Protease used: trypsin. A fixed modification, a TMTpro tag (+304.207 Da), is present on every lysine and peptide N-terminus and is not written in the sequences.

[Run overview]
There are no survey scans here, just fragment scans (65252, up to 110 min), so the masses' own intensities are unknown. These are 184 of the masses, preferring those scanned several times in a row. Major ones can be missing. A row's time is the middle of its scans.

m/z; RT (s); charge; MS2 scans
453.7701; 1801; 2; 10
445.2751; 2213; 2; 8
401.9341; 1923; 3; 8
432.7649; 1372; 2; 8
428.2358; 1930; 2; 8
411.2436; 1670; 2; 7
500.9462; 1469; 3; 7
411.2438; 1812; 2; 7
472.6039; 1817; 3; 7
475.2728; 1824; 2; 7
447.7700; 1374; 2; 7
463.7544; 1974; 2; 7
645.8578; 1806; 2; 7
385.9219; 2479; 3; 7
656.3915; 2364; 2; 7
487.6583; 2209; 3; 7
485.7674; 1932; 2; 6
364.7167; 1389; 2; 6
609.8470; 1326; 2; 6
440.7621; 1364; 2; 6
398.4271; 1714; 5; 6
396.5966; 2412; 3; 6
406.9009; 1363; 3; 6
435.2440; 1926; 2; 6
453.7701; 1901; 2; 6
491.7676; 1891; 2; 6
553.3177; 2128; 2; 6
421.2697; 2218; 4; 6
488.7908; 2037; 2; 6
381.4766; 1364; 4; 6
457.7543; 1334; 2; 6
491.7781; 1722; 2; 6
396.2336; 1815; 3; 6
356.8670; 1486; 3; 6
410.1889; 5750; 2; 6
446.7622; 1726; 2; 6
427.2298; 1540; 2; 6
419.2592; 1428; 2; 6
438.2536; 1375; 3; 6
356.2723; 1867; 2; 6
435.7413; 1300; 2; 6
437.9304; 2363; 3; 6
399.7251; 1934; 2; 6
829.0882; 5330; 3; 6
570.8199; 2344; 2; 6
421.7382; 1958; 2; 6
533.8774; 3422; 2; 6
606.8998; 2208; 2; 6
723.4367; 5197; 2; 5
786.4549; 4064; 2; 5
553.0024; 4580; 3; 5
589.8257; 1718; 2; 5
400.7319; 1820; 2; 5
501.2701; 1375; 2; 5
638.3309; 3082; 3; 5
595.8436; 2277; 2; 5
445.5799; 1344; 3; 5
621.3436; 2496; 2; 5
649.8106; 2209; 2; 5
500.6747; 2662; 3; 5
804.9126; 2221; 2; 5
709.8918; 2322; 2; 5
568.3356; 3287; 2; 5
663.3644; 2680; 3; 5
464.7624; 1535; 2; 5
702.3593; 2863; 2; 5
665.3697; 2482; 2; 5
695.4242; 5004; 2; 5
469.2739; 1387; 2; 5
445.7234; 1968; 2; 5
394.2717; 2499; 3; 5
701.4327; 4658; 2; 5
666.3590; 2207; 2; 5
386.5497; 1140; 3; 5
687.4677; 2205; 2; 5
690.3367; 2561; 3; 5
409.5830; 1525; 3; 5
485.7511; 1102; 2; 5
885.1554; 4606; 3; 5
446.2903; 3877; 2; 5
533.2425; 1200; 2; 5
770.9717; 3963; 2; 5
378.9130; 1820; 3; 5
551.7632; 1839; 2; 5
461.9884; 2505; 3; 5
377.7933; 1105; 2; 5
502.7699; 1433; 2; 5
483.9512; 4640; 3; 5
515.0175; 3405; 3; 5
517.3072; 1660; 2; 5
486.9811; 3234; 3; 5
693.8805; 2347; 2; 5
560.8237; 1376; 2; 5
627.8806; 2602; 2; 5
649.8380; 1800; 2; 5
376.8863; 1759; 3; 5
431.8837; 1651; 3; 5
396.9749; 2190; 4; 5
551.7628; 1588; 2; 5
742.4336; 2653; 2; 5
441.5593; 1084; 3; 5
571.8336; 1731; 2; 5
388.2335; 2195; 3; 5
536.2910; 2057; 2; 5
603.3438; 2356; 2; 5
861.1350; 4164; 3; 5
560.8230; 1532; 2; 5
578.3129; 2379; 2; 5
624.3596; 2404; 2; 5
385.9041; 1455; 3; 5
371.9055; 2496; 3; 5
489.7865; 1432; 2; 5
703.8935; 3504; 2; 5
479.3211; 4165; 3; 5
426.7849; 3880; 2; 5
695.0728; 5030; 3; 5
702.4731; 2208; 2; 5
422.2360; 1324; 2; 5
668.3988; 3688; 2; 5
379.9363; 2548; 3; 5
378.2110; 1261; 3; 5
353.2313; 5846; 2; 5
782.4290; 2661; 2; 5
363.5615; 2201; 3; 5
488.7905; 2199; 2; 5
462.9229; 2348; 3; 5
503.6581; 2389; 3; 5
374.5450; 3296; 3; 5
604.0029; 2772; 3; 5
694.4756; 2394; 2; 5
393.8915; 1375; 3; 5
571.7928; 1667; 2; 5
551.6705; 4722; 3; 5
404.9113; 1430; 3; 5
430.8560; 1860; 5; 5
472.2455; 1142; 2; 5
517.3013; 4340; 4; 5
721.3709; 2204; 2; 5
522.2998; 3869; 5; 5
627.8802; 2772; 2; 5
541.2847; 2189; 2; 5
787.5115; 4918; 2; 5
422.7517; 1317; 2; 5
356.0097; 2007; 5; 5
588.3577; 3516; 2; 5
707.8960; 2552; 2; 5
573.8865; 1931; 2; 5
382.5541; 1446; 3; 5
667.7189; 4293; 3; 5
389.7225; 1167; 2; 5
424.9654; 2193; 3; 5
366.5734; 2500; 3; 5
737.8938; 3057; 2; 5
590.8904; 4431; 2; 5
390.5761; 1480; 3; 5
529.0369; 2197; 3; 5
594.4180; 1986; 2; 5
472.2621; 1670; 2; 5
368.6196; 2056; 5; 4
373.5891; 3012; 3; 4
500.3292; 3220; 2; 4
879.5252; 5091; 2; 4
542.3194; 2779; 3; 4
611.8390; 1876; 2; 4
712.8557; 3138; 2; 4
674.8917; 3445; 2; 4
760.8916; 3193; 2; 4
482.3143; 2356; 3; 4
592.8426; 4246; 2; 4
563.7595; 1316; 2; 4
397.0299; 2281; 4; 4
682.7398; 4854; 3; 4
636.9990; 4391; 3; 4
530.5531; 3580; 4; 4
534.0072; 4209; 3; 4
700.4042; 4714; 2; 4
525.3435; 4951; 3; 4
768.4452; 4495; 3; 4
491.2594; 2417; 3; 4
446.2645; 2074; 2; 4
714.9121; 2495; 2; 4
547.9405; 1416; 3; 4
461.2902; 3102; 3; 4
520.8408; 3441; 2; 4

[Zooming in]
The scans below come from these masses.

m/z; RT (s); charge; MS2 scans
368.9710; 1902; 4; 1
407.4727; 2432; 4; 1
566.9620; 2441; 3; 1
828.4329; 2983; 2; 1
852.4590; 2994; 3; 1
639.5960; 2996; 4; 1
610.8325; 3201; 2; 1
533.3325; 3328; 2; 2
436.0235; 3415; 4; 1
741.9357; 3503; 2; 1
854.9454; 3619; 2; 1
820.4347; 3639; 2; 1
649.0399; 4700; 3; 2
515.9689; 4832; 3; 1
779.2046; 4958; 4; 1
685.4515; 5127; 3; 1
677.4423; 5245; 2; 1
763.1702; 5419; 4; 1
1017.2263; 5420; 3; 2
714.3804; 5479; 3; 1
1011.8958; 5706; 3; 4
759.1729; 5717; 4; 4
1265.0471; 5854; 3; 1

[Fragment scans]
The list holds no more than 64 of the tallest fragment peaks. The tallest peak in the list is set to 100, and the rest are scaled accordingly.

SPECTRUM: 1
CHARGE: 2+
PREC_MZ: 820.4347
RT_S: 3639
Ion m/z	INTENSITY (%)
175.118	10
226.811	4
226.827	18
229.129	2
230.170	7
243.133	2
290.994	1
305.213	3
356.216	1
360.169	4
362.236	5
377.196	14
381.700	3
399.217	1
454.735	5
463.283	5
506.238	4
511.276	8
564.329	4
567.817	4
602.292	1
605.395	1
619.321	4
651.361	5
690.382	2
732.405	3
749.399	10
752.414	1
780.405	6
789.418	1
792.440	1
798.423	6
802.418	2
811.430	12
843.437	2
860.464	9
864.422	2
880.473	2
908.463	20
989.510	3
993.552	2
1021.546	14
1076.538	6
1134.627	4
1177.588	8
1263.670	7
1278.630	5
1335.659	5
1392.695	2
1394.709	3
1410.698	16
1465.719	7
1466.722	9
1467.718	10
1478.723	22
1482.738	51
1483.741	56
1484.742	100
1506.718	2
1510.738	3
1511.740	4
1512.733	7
Fragment ions:
mz,ion
175.118,y1 +R
377.196,y3 +MA
506.238,y4 +E
619.321,y5 +I
732.405,y6 +I
860.464,y7 +Q
989.510,y8 +E
1076.538,y9 +S
1177.588,y10 +T
1278.630,y11 +T
362.236,b1 +G
463.283,b2 +T
564.329,b3 +T
651.361,b4 +S
780.405,b5 +E
908.463,b6 +Q
1021.546,b7 +I
1134.627,b8 +I
1263.670,b9 +E
1394.709,b10 +M
229.129,y2-NH3
360.169,y3-NH3
602.292,y5-NH3
843.437,y7-NH3
880.473,a6
993.552,a7
811.430,precursor-H2O++
356.216,IIE internal
305.213,intact tag
Interpretation: GTTSEQIIEMAR
Match confidence: near certain, 99%
Runners-up: none

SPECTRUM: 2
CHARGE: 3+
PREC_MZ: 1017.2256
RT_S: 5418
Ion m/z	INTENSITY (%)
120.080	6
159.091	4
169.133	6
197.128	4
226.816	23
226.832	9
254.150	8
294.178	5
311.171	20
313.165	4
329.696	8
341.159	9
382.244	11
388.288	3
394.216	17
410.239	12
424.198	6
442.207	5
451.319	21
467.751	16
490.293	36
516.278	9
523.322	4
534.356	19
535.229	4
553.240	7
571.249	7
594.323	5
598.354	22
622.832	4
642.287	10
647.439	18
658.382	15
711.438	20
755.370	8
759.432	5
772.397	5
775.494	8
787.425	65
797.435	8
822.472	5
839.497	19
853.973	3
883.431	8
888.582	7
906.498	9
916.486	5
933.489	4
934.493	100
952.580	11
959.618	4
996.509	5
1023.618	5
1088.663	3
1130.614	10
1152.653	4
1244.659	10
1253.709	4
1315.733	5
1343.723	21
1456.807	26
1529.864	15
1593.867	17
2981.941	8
Fragment ions:
mz,ion
451.319,y1 +K
598.354,y2 +M(+15.99)
711.438,y3 +L
839.497,y4 +Q
952.580,y5 +L
1023.618,y6 +A
1152.653,y7 +E
1253.709,y8 +T
1593.867,y11 +PGW
797.435,y11++
853.973,y12++ +I
490.293,b2 +GQ
658.382,b4 +PA
787.425,b5 +E
934.493,b6 +F
1130.614,b8 +PV
1244.659,b10 +GG
1343.723,b11 +V
1456.807,b12 +I
534.356,y2-CH4SO
647.439,y3-CH4SO
775.494,y4-CH4SO
822.472,y4-NH3
888.582,y5-CH4SO
959.618,y6-CH4SO
1088.663,y7-CH4SO
1529.864,y11-CH4SO
916.486,b6-H2O
759.432,a5
906.498,a6
1315.733,a11
169.133,PV-CO internal
197.128,PV internal
254.150,PVG internal
311.171,PVGG internal
341.159,PGW internal
410.239,PVGGV internal
442.207,PGWT internal
523.322,PVGGVI internal
571.249,PGWTE internal
642.287,PGWTEA internal
120.080,immonium F
159.091,immonium W
Interpretation: GQPAEFPVGGVIPGWTEALQLM(+15.99)K
Match confidence: near certain, 99%
Runners-up: none

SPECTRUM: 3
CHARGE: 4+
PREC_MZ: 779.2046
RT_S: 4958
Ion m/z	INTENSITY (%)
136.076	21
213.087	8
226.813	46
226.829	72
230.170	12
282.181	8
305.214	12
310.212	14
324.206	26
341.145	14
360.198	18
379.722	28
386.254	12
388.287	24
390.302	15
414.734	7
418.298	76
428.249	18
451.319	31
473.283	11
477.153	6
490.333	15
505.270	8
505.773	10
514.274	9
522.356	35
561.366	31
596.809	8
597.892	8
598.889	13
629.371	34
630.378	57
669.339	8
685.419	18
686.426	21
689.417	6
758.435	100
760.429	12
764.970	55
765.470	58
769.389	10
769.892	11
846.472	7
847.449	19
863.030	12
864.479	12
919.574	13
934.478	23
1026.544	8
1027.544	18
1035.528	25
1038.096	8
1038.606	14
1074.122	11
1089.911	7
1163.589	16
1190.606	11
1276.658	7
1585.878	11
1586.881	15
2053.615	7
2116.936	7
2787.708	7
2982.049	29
Fragment ions:
mz,ion
360.198,y4
473.283,y5 +I
629.371,y7 +GV
847.449,y9 +SM
934.478,y10 +S
1035.528,y11 +T
1163.589,y12 +Q
1276.658,y13 +I
1585.878,y16 +PVL
1038.096,y18++ +GK
418.298,b1 +L
630.378,b3 +PD
758.435,b4 +Q
764.970,b9++
863.030,b11++ +PV
919.574,b12++ +L
390.302,a1
1038.606,precursor+++
282.181,PLA internal
310.212,PVL internal
341.145,PDQ internal
561.366,AGK internal
305.214,intact tag
765.470,b9++ isotope
1586.881,y16 isotope
Interpretation: LPDQPLAGKPVLIQTSSMGVIGGAR
Match confidence: near certain, 99%
Runners-up: none

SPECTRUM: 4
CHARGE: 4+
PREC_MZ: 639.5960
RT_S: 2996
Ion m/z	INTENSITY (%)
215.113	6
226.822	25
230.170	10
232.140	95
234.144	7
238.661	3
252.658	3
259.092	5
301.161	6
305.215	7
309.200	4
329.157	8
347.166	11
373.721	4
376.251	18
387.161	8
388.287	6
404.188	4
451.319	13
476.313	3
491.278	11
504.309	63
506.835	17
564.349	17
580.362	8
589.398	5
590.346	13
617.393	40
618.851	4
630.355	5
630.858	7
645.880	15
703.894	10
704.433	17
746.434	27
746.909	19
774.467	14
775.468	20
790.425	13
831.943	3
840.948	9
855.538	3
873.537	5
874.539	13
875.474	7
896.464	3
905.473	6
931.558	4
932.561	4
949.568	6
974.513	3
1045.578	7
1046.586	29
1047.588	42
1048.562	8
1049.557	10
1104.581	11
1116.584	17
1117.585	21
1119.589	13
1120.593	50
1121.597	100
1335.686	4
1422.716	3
Fragment ions:
mz,ion
451.319,y1 +K
580.362,y2 +E
506.835,y3++ +K
564.349,y4++ +D
645.880,y5++ +Y
746.909,y7++ +SD
790.425,y8++ +S
840.948,y9++ +T
905.473,y10++ +E
376.251,b1 +A
504.309,b2 +Q
617.393,b3 +I
746.434,b4 +E
875.474,b5 +E
831.943,y9-H2O++
896.464,y10-H2O++
476.313,a2
589.398,a3
305.215,intact tag
Interpretation: AQIEETSSDYDKEK
Match confidence: near certain, 99%
Runners-up: none

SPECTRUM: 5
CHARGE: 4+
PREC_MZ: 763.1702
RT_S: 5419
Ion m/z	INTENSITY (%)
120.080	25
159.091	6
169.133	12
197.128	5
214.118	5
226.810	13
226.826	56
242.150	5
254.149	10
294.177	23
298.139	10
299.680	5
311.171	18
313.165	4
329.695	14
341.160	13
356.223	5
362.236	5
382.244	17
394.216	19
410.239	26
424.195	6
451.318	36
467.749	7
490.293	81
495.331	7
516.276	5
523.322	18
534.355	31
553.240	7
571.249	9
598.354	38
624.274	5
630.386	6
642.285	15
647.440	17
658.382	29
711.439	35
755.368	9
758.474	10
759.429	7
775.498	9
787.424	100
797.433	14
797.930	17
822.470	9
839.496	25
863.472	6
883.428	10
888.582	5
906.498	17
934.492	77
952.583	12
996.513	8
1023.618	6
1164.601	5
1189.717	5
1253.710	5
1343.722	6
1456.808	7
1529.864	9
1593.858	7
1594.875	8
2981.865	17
Same neutral mass as scan 2, in a different charge state and at about the same time. Recurring here: that scan's y2, y3, y4, y5, y6, y8, y11 and y11++.
Fragment ions:
mz,ion
451.318,y1 +K
598.354,y2 +M(+15.99)
299.680,y2++
711.439,y3 +L
356.223,y3++
839.496,y4 +Q
952.583,y5 +L
1023.618,y6 +A
1253.710,y8 +TE
1593.858,y11 +PGW
797.433,y11++
362.236,b1 +G
490.293,b2 +Q
658.382,b4 +PA
787.424,b5 +E
934.492,b6 +F
1343.722,b11
1456.808,b12 +I
534.355,y2-CH4SO
647.440,y3-CH4SO
775.498,y4-CH4SO
822.470,y4-NH3
888.582,y5-CH4SO
1529.864,y11-CH4SO
630.386,a4
759.429,a5
906.498,a6
169.133,PV-CO internal
197.128,PV internal
214.118,VGG internal
242.150,LQ internal
254.149,PVG internal
298.139,PAE internal
311.171,PVGG internal
341.160,PGW internal
410.239,PVGGV internal
523.322,PVGGVI internal
571.249,PGWTE internal
642.285,PGWTEA internal
120.080,immonium F
159.091,immonium W
797.930,y11++ isotope
Interpretation: GQPAEFPVGGVIPGWTEALQLM(+15.99)K
Match confidence: near certain, 99%
Runners-up: none

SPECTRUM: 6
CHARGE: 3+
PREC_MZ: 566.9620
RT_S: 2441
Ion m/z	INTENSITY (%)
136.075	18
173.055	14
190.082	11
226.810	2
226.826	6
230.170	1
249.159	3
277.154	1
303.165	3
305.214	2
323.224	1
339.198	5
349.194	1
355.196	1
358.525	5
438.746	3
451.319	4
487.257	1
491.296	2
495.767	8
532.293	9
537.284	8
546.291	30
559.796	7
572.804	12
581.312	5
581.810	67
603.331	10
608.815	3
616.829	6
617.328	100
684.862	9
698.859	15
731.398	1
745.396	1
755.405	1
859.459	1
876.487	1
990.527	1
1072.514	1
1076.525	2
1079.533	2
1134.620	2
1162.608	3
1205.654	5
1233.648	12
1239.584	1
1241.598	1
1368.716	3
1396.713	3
Fragment ions:
mz,ion
190.082,y2 +GN
303.165,y3 +I
339.198,b3++ +RTD
876.487,b5 +AQ
438.746,b5++
990.527,b6 +N
495.767,b6++
546.291,b7++ +T
1162.608,b8 +A
581.810,b8++
1233.648,b9 +A
617.328,b9++
1396.713,b10 +Y
698.859,b10++
755.405,b11++ +I
173.055,y2-NH3
731.398,b4-NH3
859.459,b5-NH3
487.257,b6-NH3++
537.284,b7-H2O++
572.804,b8-H2O++
608.815,b9-NH3++
1134.620,a8
1205.654,a9
1368.716,a10
249.159,YI-CO internal
277.154,YI internal
136.075,immonium Y
305.214,intact tag
Interpretation: RTDAQNTAAYIGN
Match confidence: near certain, 99%
Runners-up: none

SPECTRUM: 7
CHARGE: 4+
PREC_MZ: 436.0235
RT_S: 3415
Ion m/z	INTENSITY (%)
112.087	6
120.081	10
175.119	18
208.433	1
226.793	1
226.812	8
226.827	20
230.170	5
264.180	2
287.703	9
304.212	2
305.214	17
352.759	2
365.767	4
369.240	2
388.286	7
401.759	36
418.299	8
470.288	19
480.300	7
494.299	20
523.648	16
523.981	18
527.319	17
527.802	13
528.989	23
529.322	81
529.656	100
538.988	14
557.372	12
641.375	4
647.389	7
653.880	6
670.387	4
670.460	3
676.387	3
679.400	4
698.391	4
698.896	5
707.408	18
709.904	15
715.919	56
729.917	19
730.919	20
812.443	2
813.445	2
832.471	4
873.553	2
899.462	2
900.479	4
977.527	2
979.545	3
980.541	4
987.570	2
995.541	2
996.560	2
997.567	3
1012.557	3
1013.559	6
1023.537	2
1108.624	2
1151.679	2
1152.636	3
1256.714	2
Fragment ions:
mz,ion
175.119,y1 +R
304.212,y2++ +K
470.288,y5++ +ANF
527.802,y6++ +D
418.299,b1 +L
287.703,b2++ +R
401.759,b4++ +ID
873.553,b5 +A
494.299,b6++ +N
653.880,y8-NH3++
557.372,b2-NH3
670.460,b3-NH3
112.087,immonium R-NH3
120.081,immonium F
305.214,intact tag
Interpretation: LRIDANFKR
Match confidence: near certain, 99%
Runners-up: none

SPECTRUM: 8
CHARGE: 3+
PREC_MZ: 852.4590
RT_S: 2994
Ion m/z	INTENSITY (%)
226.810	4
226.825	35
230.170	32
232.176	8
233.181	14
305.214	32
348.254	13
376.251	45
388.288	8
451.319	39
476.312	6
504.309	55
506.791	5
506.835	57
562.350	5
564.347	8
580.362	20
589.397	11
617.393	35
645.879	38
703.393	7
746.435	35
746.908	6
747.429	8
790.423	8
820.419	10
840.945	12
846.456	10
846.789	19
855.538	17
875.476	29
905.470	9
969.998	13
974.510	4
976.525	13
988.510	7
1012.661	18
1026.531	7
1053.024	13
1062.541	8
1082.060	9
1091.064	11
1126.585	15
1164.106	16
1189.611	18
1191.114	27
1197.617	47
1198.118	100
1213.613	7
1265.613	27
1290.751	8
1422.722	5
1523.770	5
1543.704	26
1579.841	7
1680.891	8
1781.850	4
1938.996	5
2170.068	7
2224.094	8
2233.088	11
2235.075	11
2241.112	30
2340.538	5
Same neutral mass as scan 4, at another charge and at about the same time. The peaks in common include that scan's y2, y3++, y4++, y5++, y7++, y8++, y9++ and y10++.
Fragment ions:
mz,ion
451.319,y1 +K
580.362,y2 +E
1012.661,y3 +K
506.835,y3++
564.347,y4++ +D
1290.751,y5 +Y
645.879,y5++
703.393,y6++ +D
746.908,y7++ +S
1579.841,y8 +S
790.423,y8++
1680.891,y9 +T
840.945,y9++
905.470,y10++ +E
969.998,y11++ +E
1026.531,y12++ +I
376.251,b1 +A
504.309,b2 +Q
617.393,b3 +I
746.435,b4 +E
875.476,b5 +E
976.525,b6 +T
1265.613,b9 +SSD
1543.704,b11 +YD
988.510,b12++ +K
1053.024,b13++ +E
562.350,y2-H2O
348.254,a1
476.312,a2
589.397,a3
846.456,precursor-H2O+++
846.789,precursor-NH3+++
305.214,intact tag
Interpretation: AQIEETSSDYDKEK
Match confidence: near certain, 99%
Runners-up: none

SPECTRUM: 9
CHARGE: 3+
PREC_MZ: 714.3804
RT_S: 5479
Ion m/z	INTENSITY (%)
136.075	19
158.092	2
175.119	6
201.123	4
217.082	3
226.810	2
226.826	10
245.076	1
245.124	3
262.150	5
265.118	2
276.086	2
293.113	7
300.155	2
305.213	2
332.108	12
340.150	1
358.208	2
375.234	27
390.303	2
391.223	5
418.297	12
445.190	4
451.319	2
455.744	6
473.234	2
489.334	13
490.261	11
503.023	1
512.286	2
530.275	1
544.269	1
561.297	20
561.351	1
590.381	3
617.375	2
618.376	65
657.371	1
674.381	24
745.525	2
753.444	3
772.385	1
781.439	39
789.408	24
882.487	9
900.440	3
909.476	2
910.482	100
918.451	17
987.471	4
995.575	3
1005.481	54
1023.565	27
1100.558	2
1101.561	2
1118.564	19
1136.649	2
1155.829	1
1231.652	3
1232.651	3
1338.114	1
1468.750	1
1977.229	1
Fragment ions:
mz,ion
175.119,y1 +R
262.150,y2 +S
375.234,y3 +L
490.261,y4 +D
561.297,y5 +A
674.381,y6 +I
789.408,y7 +D
918.451,y8 +E
1005.481,y9 +S
1118.564,y10 +I
1231.652,y11 +I
418.297,b1 +L
489.334,b2 +A
618.376,b3 +E
781.439,b4 +Y
910.482,b5 +E
1023.565,b6 +I
1136.649,b7 +I
158.092,y1-NH3
245.124,y2-NH3
358.208,y3-NH3
473.234,y4-NH3
544.269,y5-NH3
772.385,y7-NH3
900.440,y8-H2O
987.471,y9-H2O
1100.558,y10-H2O
390.303,a1
590.381,a3
753.444,a4
882.487,a5
995.575,a6
201.123,IS internal
217.082,SE internal
245.076,ED internal
265.118,EY-CO internal
293.113,EY internal
300.155,DIA internal
332.108,SED internal
445.190,ISED internal
136.075,immonium Y
305.213,intact tag
1101.561,y10-H2O isotope
1232.651,y11 isotope
Interpretation: LAEYEIISEDIADLSR
Match confidence: near certain, 99%
Runners-up: none

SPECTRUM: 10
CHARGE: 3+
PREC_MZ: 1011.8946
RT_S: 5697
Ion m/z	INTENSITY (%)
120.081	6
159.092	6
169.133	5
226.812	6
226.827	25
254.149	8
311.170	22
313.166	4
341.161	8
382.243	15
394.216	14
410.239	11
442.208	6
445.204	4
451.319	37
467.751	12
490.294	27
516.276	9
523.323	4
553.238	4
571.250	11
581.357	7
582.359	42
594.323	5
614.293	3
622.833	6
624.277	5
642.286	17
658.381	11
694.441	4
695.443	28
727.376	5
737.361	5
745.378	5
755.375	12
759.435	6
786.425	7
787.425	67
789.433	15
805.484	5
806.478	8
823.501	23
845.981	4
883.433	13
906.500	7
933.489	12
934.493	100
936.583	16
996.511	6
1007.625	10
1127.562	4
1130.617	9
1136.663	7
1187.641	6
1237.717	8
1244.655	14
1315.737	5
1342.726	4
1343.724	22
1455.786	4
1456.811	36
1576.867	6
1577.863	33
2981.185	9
Against scan 5, this peptide measures about 15.99 Da lighter. Shared peaks include scan 5's b2, b4, b5, b6, b11, b12 and y1. Shifted by that mass: that scan's y2 to 582.359, y3 to 695.443, y4 to 823.501, y5 to 936.583, y6 to 1007.625.
Fragment ions:
mz,ion
451.319,y1 +K
582.359,y2 +M
695.443,y3 +L
823.501,y4 +Q
936.583,y5 +L
1007.625,y6 +A
1136.663,y7 +E
1237.717,y8 +T
1577.863,y11 +PGW
789.433,y11++
845.981,y12++ +I
490.294,b2 +GQ
658.381,b4 +PA
787.425,b5 +E
934.493,b6 +F
1130.617,b8 +PV
1187.641,b9 +G
1244.655,b10 +G
1343.724,b11 +V
1456.811,b12 +I
806.478,y4-NH3
759.435,a5
906.500,a6
1315.737,a11
254.149,PVG internal
311.170,PVGG internal
341.161,PGW internal
410.239,PVGGV internal
442.208,PGWT internal
445.204,PAEF internal
523.323,PVGGVI internal
571.250,PGWTE internal
642.286,PGWTEA internal
120.081,immonium F
159.092,immonium W
Interpretation: GQPAEFPVGGVIPGWTEALQLMK
Match confidence: near certain, 99%
Runners-up: none

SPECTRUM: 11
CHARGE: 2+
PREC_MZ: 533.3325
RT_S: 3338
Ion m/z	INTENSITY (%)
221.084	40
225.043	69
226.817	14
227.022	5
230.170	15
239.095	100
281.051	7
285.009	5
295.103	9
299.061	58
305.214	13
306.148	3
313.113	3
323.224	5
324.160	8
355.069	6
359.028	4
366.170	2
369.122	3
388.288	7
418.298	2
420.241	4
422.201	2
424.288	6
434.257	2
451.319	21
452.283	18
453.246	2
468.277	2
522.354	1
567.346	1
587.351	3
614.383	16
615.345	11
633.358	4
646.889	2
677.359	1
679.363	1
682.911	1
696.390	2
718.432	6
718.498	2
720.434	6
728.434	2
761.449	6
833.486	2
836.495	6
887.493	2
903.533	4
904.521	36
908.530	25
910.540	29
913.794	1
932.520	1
Fragment ions: nothing assigned
Interpretation: unassigned

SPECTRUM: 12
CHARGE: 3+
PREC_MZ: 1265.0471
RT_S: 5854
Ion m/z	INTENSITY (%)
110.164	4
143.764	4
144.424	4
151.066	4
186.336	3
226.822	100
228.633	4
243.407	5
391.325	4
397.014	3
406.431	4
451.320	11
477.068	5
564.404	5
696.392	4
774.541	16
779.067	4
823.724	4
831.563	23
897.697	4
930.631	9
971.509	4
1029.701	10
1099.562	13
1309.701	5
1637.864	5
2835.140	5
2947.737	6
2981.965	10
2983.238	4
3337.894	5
Fragment ions:
mz,ion
451.320,y1 +K
564.404,y2 +L
774.541,y4 +PL
831.563,y5 +G
930.631,y6 +V
1029.701,y7 +V
696.392,b3 +IYD
971.509,b6 +TSS
1099.562,b7 +Q
1309.701,b9 +PL
1637.864,b12 +SQI
Interpretation: IYDTSSQPLSQILSQVQQDGASIVVGPLLK
Match confidence: very likely, 90%
Runners-up: none

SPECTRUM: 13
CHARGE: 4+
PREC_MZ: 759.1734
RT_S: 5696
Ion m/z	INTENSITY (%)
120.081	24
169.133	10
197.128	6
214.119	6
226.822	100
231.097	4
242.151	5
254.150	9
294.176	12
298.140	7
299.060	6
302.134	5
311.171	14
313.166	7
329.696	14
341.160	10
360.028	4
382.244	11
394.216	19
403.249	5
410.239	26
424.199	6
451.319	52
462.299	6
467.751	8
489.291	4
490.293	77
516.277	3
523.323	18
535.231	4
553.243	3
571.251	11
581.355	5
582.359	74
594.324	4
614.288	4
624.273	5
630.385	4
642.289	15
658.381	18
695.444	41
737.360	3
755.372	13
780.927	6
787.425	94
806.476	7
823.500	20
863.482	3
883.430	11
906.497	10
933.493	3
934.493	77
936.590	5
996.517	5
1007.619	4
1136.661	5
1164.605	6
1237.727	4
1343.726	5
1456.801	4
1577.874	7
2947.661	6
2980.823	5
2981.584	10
The same neutral mass as scan 10, in a different charge state and at about the same time. The peaks in common include scan 10's y1, y2, y3, y4, y5, y6, y7 and y11.
Fragment ions:
mz,ion
451.319,y1 +K
582.359,y2 +M
695.444,y3 +L
823.500,y4 +Q
936.590,y5 +L
1007.619,y6 +A
1136.661,y7 +E
1577.874,y11
490.293,b2 +GQ
658.381,b4 +PA
787.425,b5 +E
934.493,b6 +F
1343.726,b11
1456.801,b12 +I
806.476,y4-NH3
780.927,y11-NH3++
462.299,a2
630.385,a4
906.497,a6
169.133,PV-CO internal
197.128,PV internal
214.119,VGG internal
231.097,TE internal
242.151,LQ internal
254.150,PVG internal
298.140,PAE internal
302.134,TEA internal
311.171,PVGG internal
341.160,PGW internal
410.239,PVGGV internal
523.323,PVGGVI internal
571.251,PGWTE internal
642.289,PGWTEA internal
120.081,immonium F
Interpretation: GQPAEFPVGGVIPGWTEALQLMK
Match confidence: near certain, 99%
Runners-up: none

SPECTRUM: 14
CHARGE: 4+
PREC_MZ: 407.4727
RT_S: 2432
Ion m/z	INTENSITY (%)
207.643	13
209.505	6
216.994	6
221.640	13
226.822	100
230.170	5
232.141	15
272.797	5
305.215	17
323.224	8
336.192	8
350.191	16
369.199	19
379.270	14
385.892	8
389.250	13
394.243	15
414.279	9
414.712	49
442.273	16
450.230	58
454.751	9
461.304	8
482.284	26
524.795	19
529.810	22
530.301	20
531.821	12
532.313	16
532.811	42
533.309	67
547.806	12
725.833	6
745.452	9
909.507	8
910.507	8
Fragment ions:
mz,ion
232.141,y2 +GR
369.199,y3 +H
482.284,y4 +L
442.273,b1 +H
221.640,b1++
350.191,b3++ +EQ
414.712,b4++ +E
450.230,b5++ +A
414.279,a1
305.215,intact tag
Interpretation: HEQEAFVLHGR
Match confidence: near certain, 99%
Runners-up: none

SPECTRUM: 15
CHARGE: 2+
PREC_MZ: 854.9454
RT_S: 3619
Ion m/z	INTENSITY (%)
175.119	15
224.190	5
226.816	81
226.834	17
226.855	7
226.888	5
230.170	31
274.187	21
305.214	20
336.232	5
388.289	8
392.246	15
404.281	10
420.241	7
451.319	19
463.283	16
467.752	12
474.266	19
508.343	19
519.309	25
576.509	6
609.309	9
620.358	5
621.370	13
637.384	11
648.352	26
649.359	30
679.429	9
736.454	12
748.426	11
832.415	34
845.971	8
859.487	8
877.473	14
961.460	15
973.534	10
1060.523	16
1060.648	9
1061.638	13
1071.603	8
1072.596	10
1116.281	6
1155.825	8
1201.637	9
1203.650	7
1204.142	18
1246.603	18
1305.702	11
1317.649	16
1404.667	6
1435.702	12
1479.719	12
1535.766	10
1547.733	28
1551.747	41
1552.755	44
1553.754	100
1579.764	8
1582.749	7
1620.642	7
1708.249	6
Fragment ions:
mz,ion
175.119,y1 +R
274.187,y2 +V
474.266,y4 +AE
832.415,y8
961.460,y9 +E
1060.523,y10 +V
1246.603,y11 +W
1317.649,y12 +A
392.246,b1 +S
463.283,b2 +A
649.359,b3 +W
748.426,b4 +V
877.473,b5 +E
1435.702,b11
621.370,a3
305.214,intact tag
Interpretation: SAWVEGATEAEVR
Match confidence: near certain, 99%
Runners-up: none
Looks chimeric with: VDEPLNVEGK, charge 2, m/z 854.49; its peaks: y1 451.319, y2 508.343, b2 519.309, y3 637.384, b3 648.352, y4 736.454, b7 1071.603

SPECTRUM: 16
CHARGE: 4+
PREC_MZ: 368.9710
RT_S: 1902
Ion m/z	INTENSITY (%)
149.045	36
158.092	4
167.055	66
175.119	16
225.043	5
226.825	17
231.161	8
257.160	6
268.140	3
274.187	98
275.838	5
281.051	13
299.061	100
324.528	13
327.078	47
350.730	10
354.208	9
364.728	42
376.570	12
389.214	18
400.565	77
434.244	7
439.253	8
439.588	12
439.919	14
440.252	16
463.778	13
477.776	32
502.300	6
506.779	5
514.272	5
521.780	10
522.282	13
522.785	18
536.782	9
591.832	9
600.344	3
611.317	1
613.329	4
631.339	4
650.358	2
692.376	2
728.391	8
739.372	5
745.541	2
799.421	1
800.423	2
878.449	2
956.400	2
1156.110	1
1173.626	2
Fragment ions:
mz,ion
175.119,y1 +R
274.187,y2 +V
389.214,y3 +D
502.300,y4 +L
631.339,y5 +E
728.391,y6 +P
506.779,y8++ +QR
231.161,b1++ +R
324.528,b5+++
600.344,b7++ +LD
400.565,b7+++
158.092,y1-NH3
257.160,y2-NH3
613.329,y5-H2O
364.728,b3-NH3++
477.776,b5-NH3++
591.832,b7-NH3++
Interpretation: RQRPELDVR
Match confidence: near certain, 99%
Runners-up: none

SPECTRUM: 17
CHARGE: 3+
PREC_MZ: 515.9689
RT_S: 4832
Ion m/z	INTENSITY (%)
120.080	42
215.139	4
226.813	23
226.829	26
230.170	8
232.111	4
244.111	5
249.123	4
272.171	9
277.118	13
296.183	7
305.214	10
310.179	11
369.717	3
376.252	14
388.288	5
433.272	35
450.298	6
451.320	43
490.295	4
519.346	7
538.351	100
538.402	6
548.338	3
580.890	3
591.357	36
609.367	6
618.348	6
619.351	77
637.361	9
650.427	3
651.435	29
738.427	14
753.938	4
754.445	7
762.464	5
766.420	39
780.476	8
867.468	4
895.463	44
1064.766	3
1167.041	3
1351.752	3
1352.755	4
Fragment ions:
mz,ion
451.320,y1 +K
538.351,y2 +S
651.435,y3 +L
780.476,y4 +E
376.252,b1 +A
433.272,b2 +G
619.351,b3 +W
766.420,b4 +F
895.463,b5 +E
762.464,y4-H2O
591.357,a3
738.427,a4
867.468,a5
249.123,FE-CO internal
277.118,FE internal
120.080,immonium F
305.214,intact tag
Interpretation: AGWFELSK
Match confidence: near certain, 99%
Runners-up: none

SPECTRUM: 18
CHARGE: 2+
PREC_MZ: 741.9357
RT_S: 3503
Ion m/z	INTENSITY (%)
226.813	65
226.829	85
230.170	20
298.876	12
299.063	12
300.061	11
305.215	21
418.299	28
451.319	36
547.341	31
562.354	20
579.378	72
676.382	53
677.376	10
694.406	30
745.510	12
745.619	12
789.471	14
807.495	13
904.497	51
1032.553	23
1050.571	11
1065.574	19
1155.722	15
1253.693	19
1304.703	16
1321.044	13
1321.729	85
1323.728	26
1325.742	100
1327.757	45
Fragment ions:
mz,ion
451.319,y1 +K
579.378,y2 +Q
694.406,y3 +D
807.495,y4 +I
1065.574,y6 +EE
418.299,b1 +L
547.341,b2 +E
676.382,b3 +E
789.471,b4 +I
904.497,b5 +D
1032.553,b6 +Q
562.354,y2-NH3
677.376,y3-NH3
305.215,intact tag
Interpretation: LEEIDQK
Match confidence: near certain, 99%
Runners-up: none

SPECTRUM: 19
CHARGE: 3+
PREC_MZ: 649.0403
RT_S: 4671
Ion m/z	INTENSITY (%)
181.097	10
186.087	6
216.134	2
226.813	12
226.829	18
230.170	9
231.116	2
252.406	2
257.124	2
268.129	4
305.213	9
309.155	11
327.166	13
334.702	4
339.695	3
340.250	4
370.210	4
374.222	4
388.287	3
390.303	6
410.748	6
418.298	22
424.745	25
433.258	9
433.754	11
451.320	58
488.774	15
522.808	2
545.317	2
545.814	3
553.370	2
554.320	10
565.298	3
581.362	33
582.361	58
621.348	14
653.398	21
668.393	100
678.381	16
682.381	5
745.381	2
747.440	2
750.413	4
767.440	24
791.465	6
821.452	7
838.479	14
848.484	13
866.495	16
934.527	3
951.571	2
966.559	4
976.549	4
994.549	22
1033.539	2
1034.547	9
Fragment ions:
mz,ion
451.320,y1 +K
582.361,y2 +M
653.398,y3 +A
767.440,y4 +N
838.479,y5 +A
418.298,b1 +I
581.362,b2 +Y
668.393,b3 +S
866.495,b5 +PT
994.549,b6 +Q
750.413,y4-NH3
821.452,y5-NH3
934.527,y6-NH3
747.440,b4-H2O
848.484,b5-H2O
976.549,b6-H2O
390.303,a1
553.370,a2
966.559,a6
186.087,AN internal
257.124,ANA internal
309.155,PTQ-H2O internal
327.166,PTQ internal
370.210,LANA internal
305.213,intact tag
Interpretation: IYSPTQLANAMK
Match confidence: near certain, 99%
Runners-up: none

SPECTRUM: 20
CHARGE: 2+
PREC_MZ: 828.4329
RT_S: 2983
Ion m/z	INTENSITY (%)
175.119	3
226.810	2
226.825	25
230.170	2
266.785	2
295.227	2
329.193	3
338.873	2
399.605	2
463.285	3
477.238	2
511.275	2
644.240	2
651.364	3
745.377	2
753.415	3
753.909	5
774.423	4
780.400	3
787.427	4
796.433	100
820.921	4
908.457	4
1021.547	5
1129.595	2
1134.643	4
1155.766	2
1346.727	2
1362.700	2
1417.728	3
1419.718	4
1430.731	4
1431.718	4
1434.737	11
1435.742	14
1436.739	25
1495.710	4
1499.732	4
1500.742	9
Relative to scan 1, the neutral mass is about 16.00 Da heavier. Shared peaks include that scan's b2, b4, b5, b6, b7, b8 and y1.
Fragment ions:
mz,ion
175.119,y1 +R
463.285,b2 +GT
651.364,b4 +TS
780.400,b5 +E
908.457,b6 +Q
1021.547,b7 +I
1134.643,b8 +I
329.193,y3-CH4SO
796.433,precursor-CH4SO++
Interpretation: GTTSEQIIEM(+15.99)AR
Match confidence: very likely, 90%
Runners-up: none

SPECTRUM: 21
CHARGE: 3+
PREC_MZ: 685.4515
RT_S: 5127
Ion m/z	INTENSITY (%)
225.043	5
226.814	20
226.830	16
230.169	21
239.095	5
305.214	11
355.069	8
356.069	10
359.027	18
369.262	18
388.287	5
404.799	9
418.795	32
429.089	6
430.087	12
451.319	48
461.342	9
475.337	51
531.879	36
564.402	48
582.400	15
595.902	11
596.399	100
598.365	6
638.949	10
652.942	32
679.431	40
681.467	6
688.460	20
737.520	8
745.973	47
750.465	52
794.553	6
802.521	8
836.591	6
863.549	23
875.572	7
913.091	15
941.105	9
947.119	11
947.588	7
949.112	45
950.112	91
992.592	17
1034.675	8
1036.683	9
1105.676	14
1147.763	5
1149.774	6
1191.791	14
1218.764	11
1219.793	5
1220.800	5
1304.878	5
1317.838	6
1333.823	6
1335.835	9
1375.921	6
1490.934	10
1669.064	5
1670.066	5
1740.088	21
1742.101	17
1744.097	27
Fragment ions:
mz,ion
451.319,y1 +K
564.402,y2 +L
679.431,y3 +D
750.465,y4 +A
863.549,y5 +I
992.592,y6 +E
1105.676,y7 +L
1218.764,y8 +L
1317.838,y9 +V
737.520,b1 +K
369.262,b1++
836.591,b2 +V
418.795,b2++
475.337,b3++ +L
531.879,b4++ +L
1191.791,b5 +E
596.399,b5++
1304.878,b6 +I
652.942,b6++
1375.921,b7 +A
688.460,b7++
1490.934,b8 +D
745.973,b8++
802.521,b9++ +L
305.214,intact tag
Interpretation: KVLLEIADLK
Match confidence: near certain, 99%
Runners-up: none

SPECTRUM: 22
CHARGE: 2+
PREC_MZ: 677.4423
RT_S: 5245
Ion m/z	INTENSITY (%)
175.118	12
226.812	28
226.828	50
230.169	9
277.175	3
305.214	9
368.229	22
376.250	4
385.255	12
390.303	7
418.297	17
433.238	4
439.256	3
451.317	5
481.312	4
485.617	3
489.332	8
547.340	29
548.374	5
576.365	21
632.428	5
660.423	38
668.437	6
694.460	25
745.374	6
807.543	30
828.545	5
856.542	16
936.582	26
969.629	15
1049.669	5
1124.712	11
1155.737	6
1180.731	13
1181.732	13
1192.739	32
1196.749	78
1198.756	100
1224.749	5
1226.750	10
Fragment ions:
mz,ion
175.118,y1 +R
385.255,y3 +PL
694.460,y6 +PVL
807.543,y7 +I
936.582,y8 +E
418.297,b1 +I
547.340,b2 +E
660.423,b3 +I
856.542,b5 +PV
969.629,b6 +L
368.229,y3-NH3
481.312,y4-NH3
390.303,a1
632.428,a3
828.545,a5
668.437,precursor-H2O++
439.256,EIPV internal
305.214,intact tag
Interpretation: IEIPVLPLR
Match confidence: near certain, 99%
Runners-up: none

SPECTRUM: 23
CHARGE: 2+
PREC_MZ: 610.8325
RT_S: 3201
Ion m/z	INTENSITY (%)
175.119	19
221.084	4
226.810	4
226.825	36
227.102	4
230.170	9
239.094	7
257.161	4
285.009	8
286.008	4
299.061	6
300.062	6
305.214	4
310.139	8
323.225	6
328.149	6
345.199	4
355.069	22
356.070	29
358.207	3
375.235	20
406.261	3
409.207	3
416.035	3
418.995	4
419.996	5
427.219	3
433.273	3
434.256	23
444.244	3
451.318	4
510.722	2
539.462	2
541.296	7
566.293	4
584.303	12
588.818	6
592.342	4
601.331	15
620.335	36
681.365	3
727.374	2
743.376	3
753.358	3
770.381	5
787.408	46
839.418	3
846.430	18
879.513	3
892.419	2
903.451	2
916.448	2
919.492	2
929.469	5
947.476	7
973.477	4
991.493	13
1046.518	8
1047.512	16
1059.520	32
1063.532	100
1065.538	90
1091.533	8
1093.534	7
Fragment ions:
mz,ion
175.119,y1 +R
375.235,y3 +TV
601.331,y5 +PE
787.408,y6 +W
434.256,b1 +E
620.335,b2 +W
846.430,b4 +PE
947.476,b5 +T
257.161,y2-NH3
358.207,y3-NH3
584.303,y5-NH3
770.381,y6-NH3
929.469,b5-H2O
406.261,a1
592.342,a2
310.139,PET-H2O internal
328.149,PET internal
427.219,PETV internal
305.214,intact tag
Interpretation: EWPETVR
Match confidence: very likely, 95%
Runners-up: none

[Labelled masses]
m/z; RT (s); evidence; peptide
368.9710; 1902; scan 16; RQRPELDVR
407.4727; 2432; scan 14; HEQEAFVLHGR
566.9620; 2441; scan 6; RTDAQNTAAYIGN
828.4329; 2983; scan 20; GTTSEQIIEM(+15.99)AR
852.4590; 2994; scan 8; AQIEETSSDYDKEK
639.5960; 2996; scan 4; AQIEETSSDYDKEK
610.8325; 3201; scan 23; EWPETVR
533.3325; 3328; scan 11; no label
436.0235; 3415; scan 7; LRIDANFKR
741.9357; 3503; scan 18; LEEIDQK
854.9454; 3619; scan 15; SAWVEGATEAEVR
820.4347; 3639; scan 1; GTTSEQIIEMAR
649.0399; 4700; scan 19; IYSPTQLANAMK
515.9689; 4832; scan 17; AGWFELSK
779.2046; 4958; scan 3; LPDQPLAGKPVLIQTSSMGVIGGAR
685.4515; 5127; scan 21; KVLLEIADLK
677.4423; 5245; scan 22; IEIPVLPLR
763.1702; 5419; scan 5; GQPAEFPVGGVIPGWTEALQLM(+15.99)K
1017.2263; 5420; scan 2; GQPAEFPVGGVIPGWTEALQLM(+15.99)K
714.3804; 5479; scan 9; LAEYEIISEDIADLSR
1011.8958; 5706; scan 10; GQPAEFPVGGVIPGWTEALQLMK
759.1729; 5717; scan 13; GQPAEFPVGGVIPGWTEALQLMK
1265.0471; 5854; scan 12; IYDTSSQPLSQILSQVQQDGASIVVGPLLK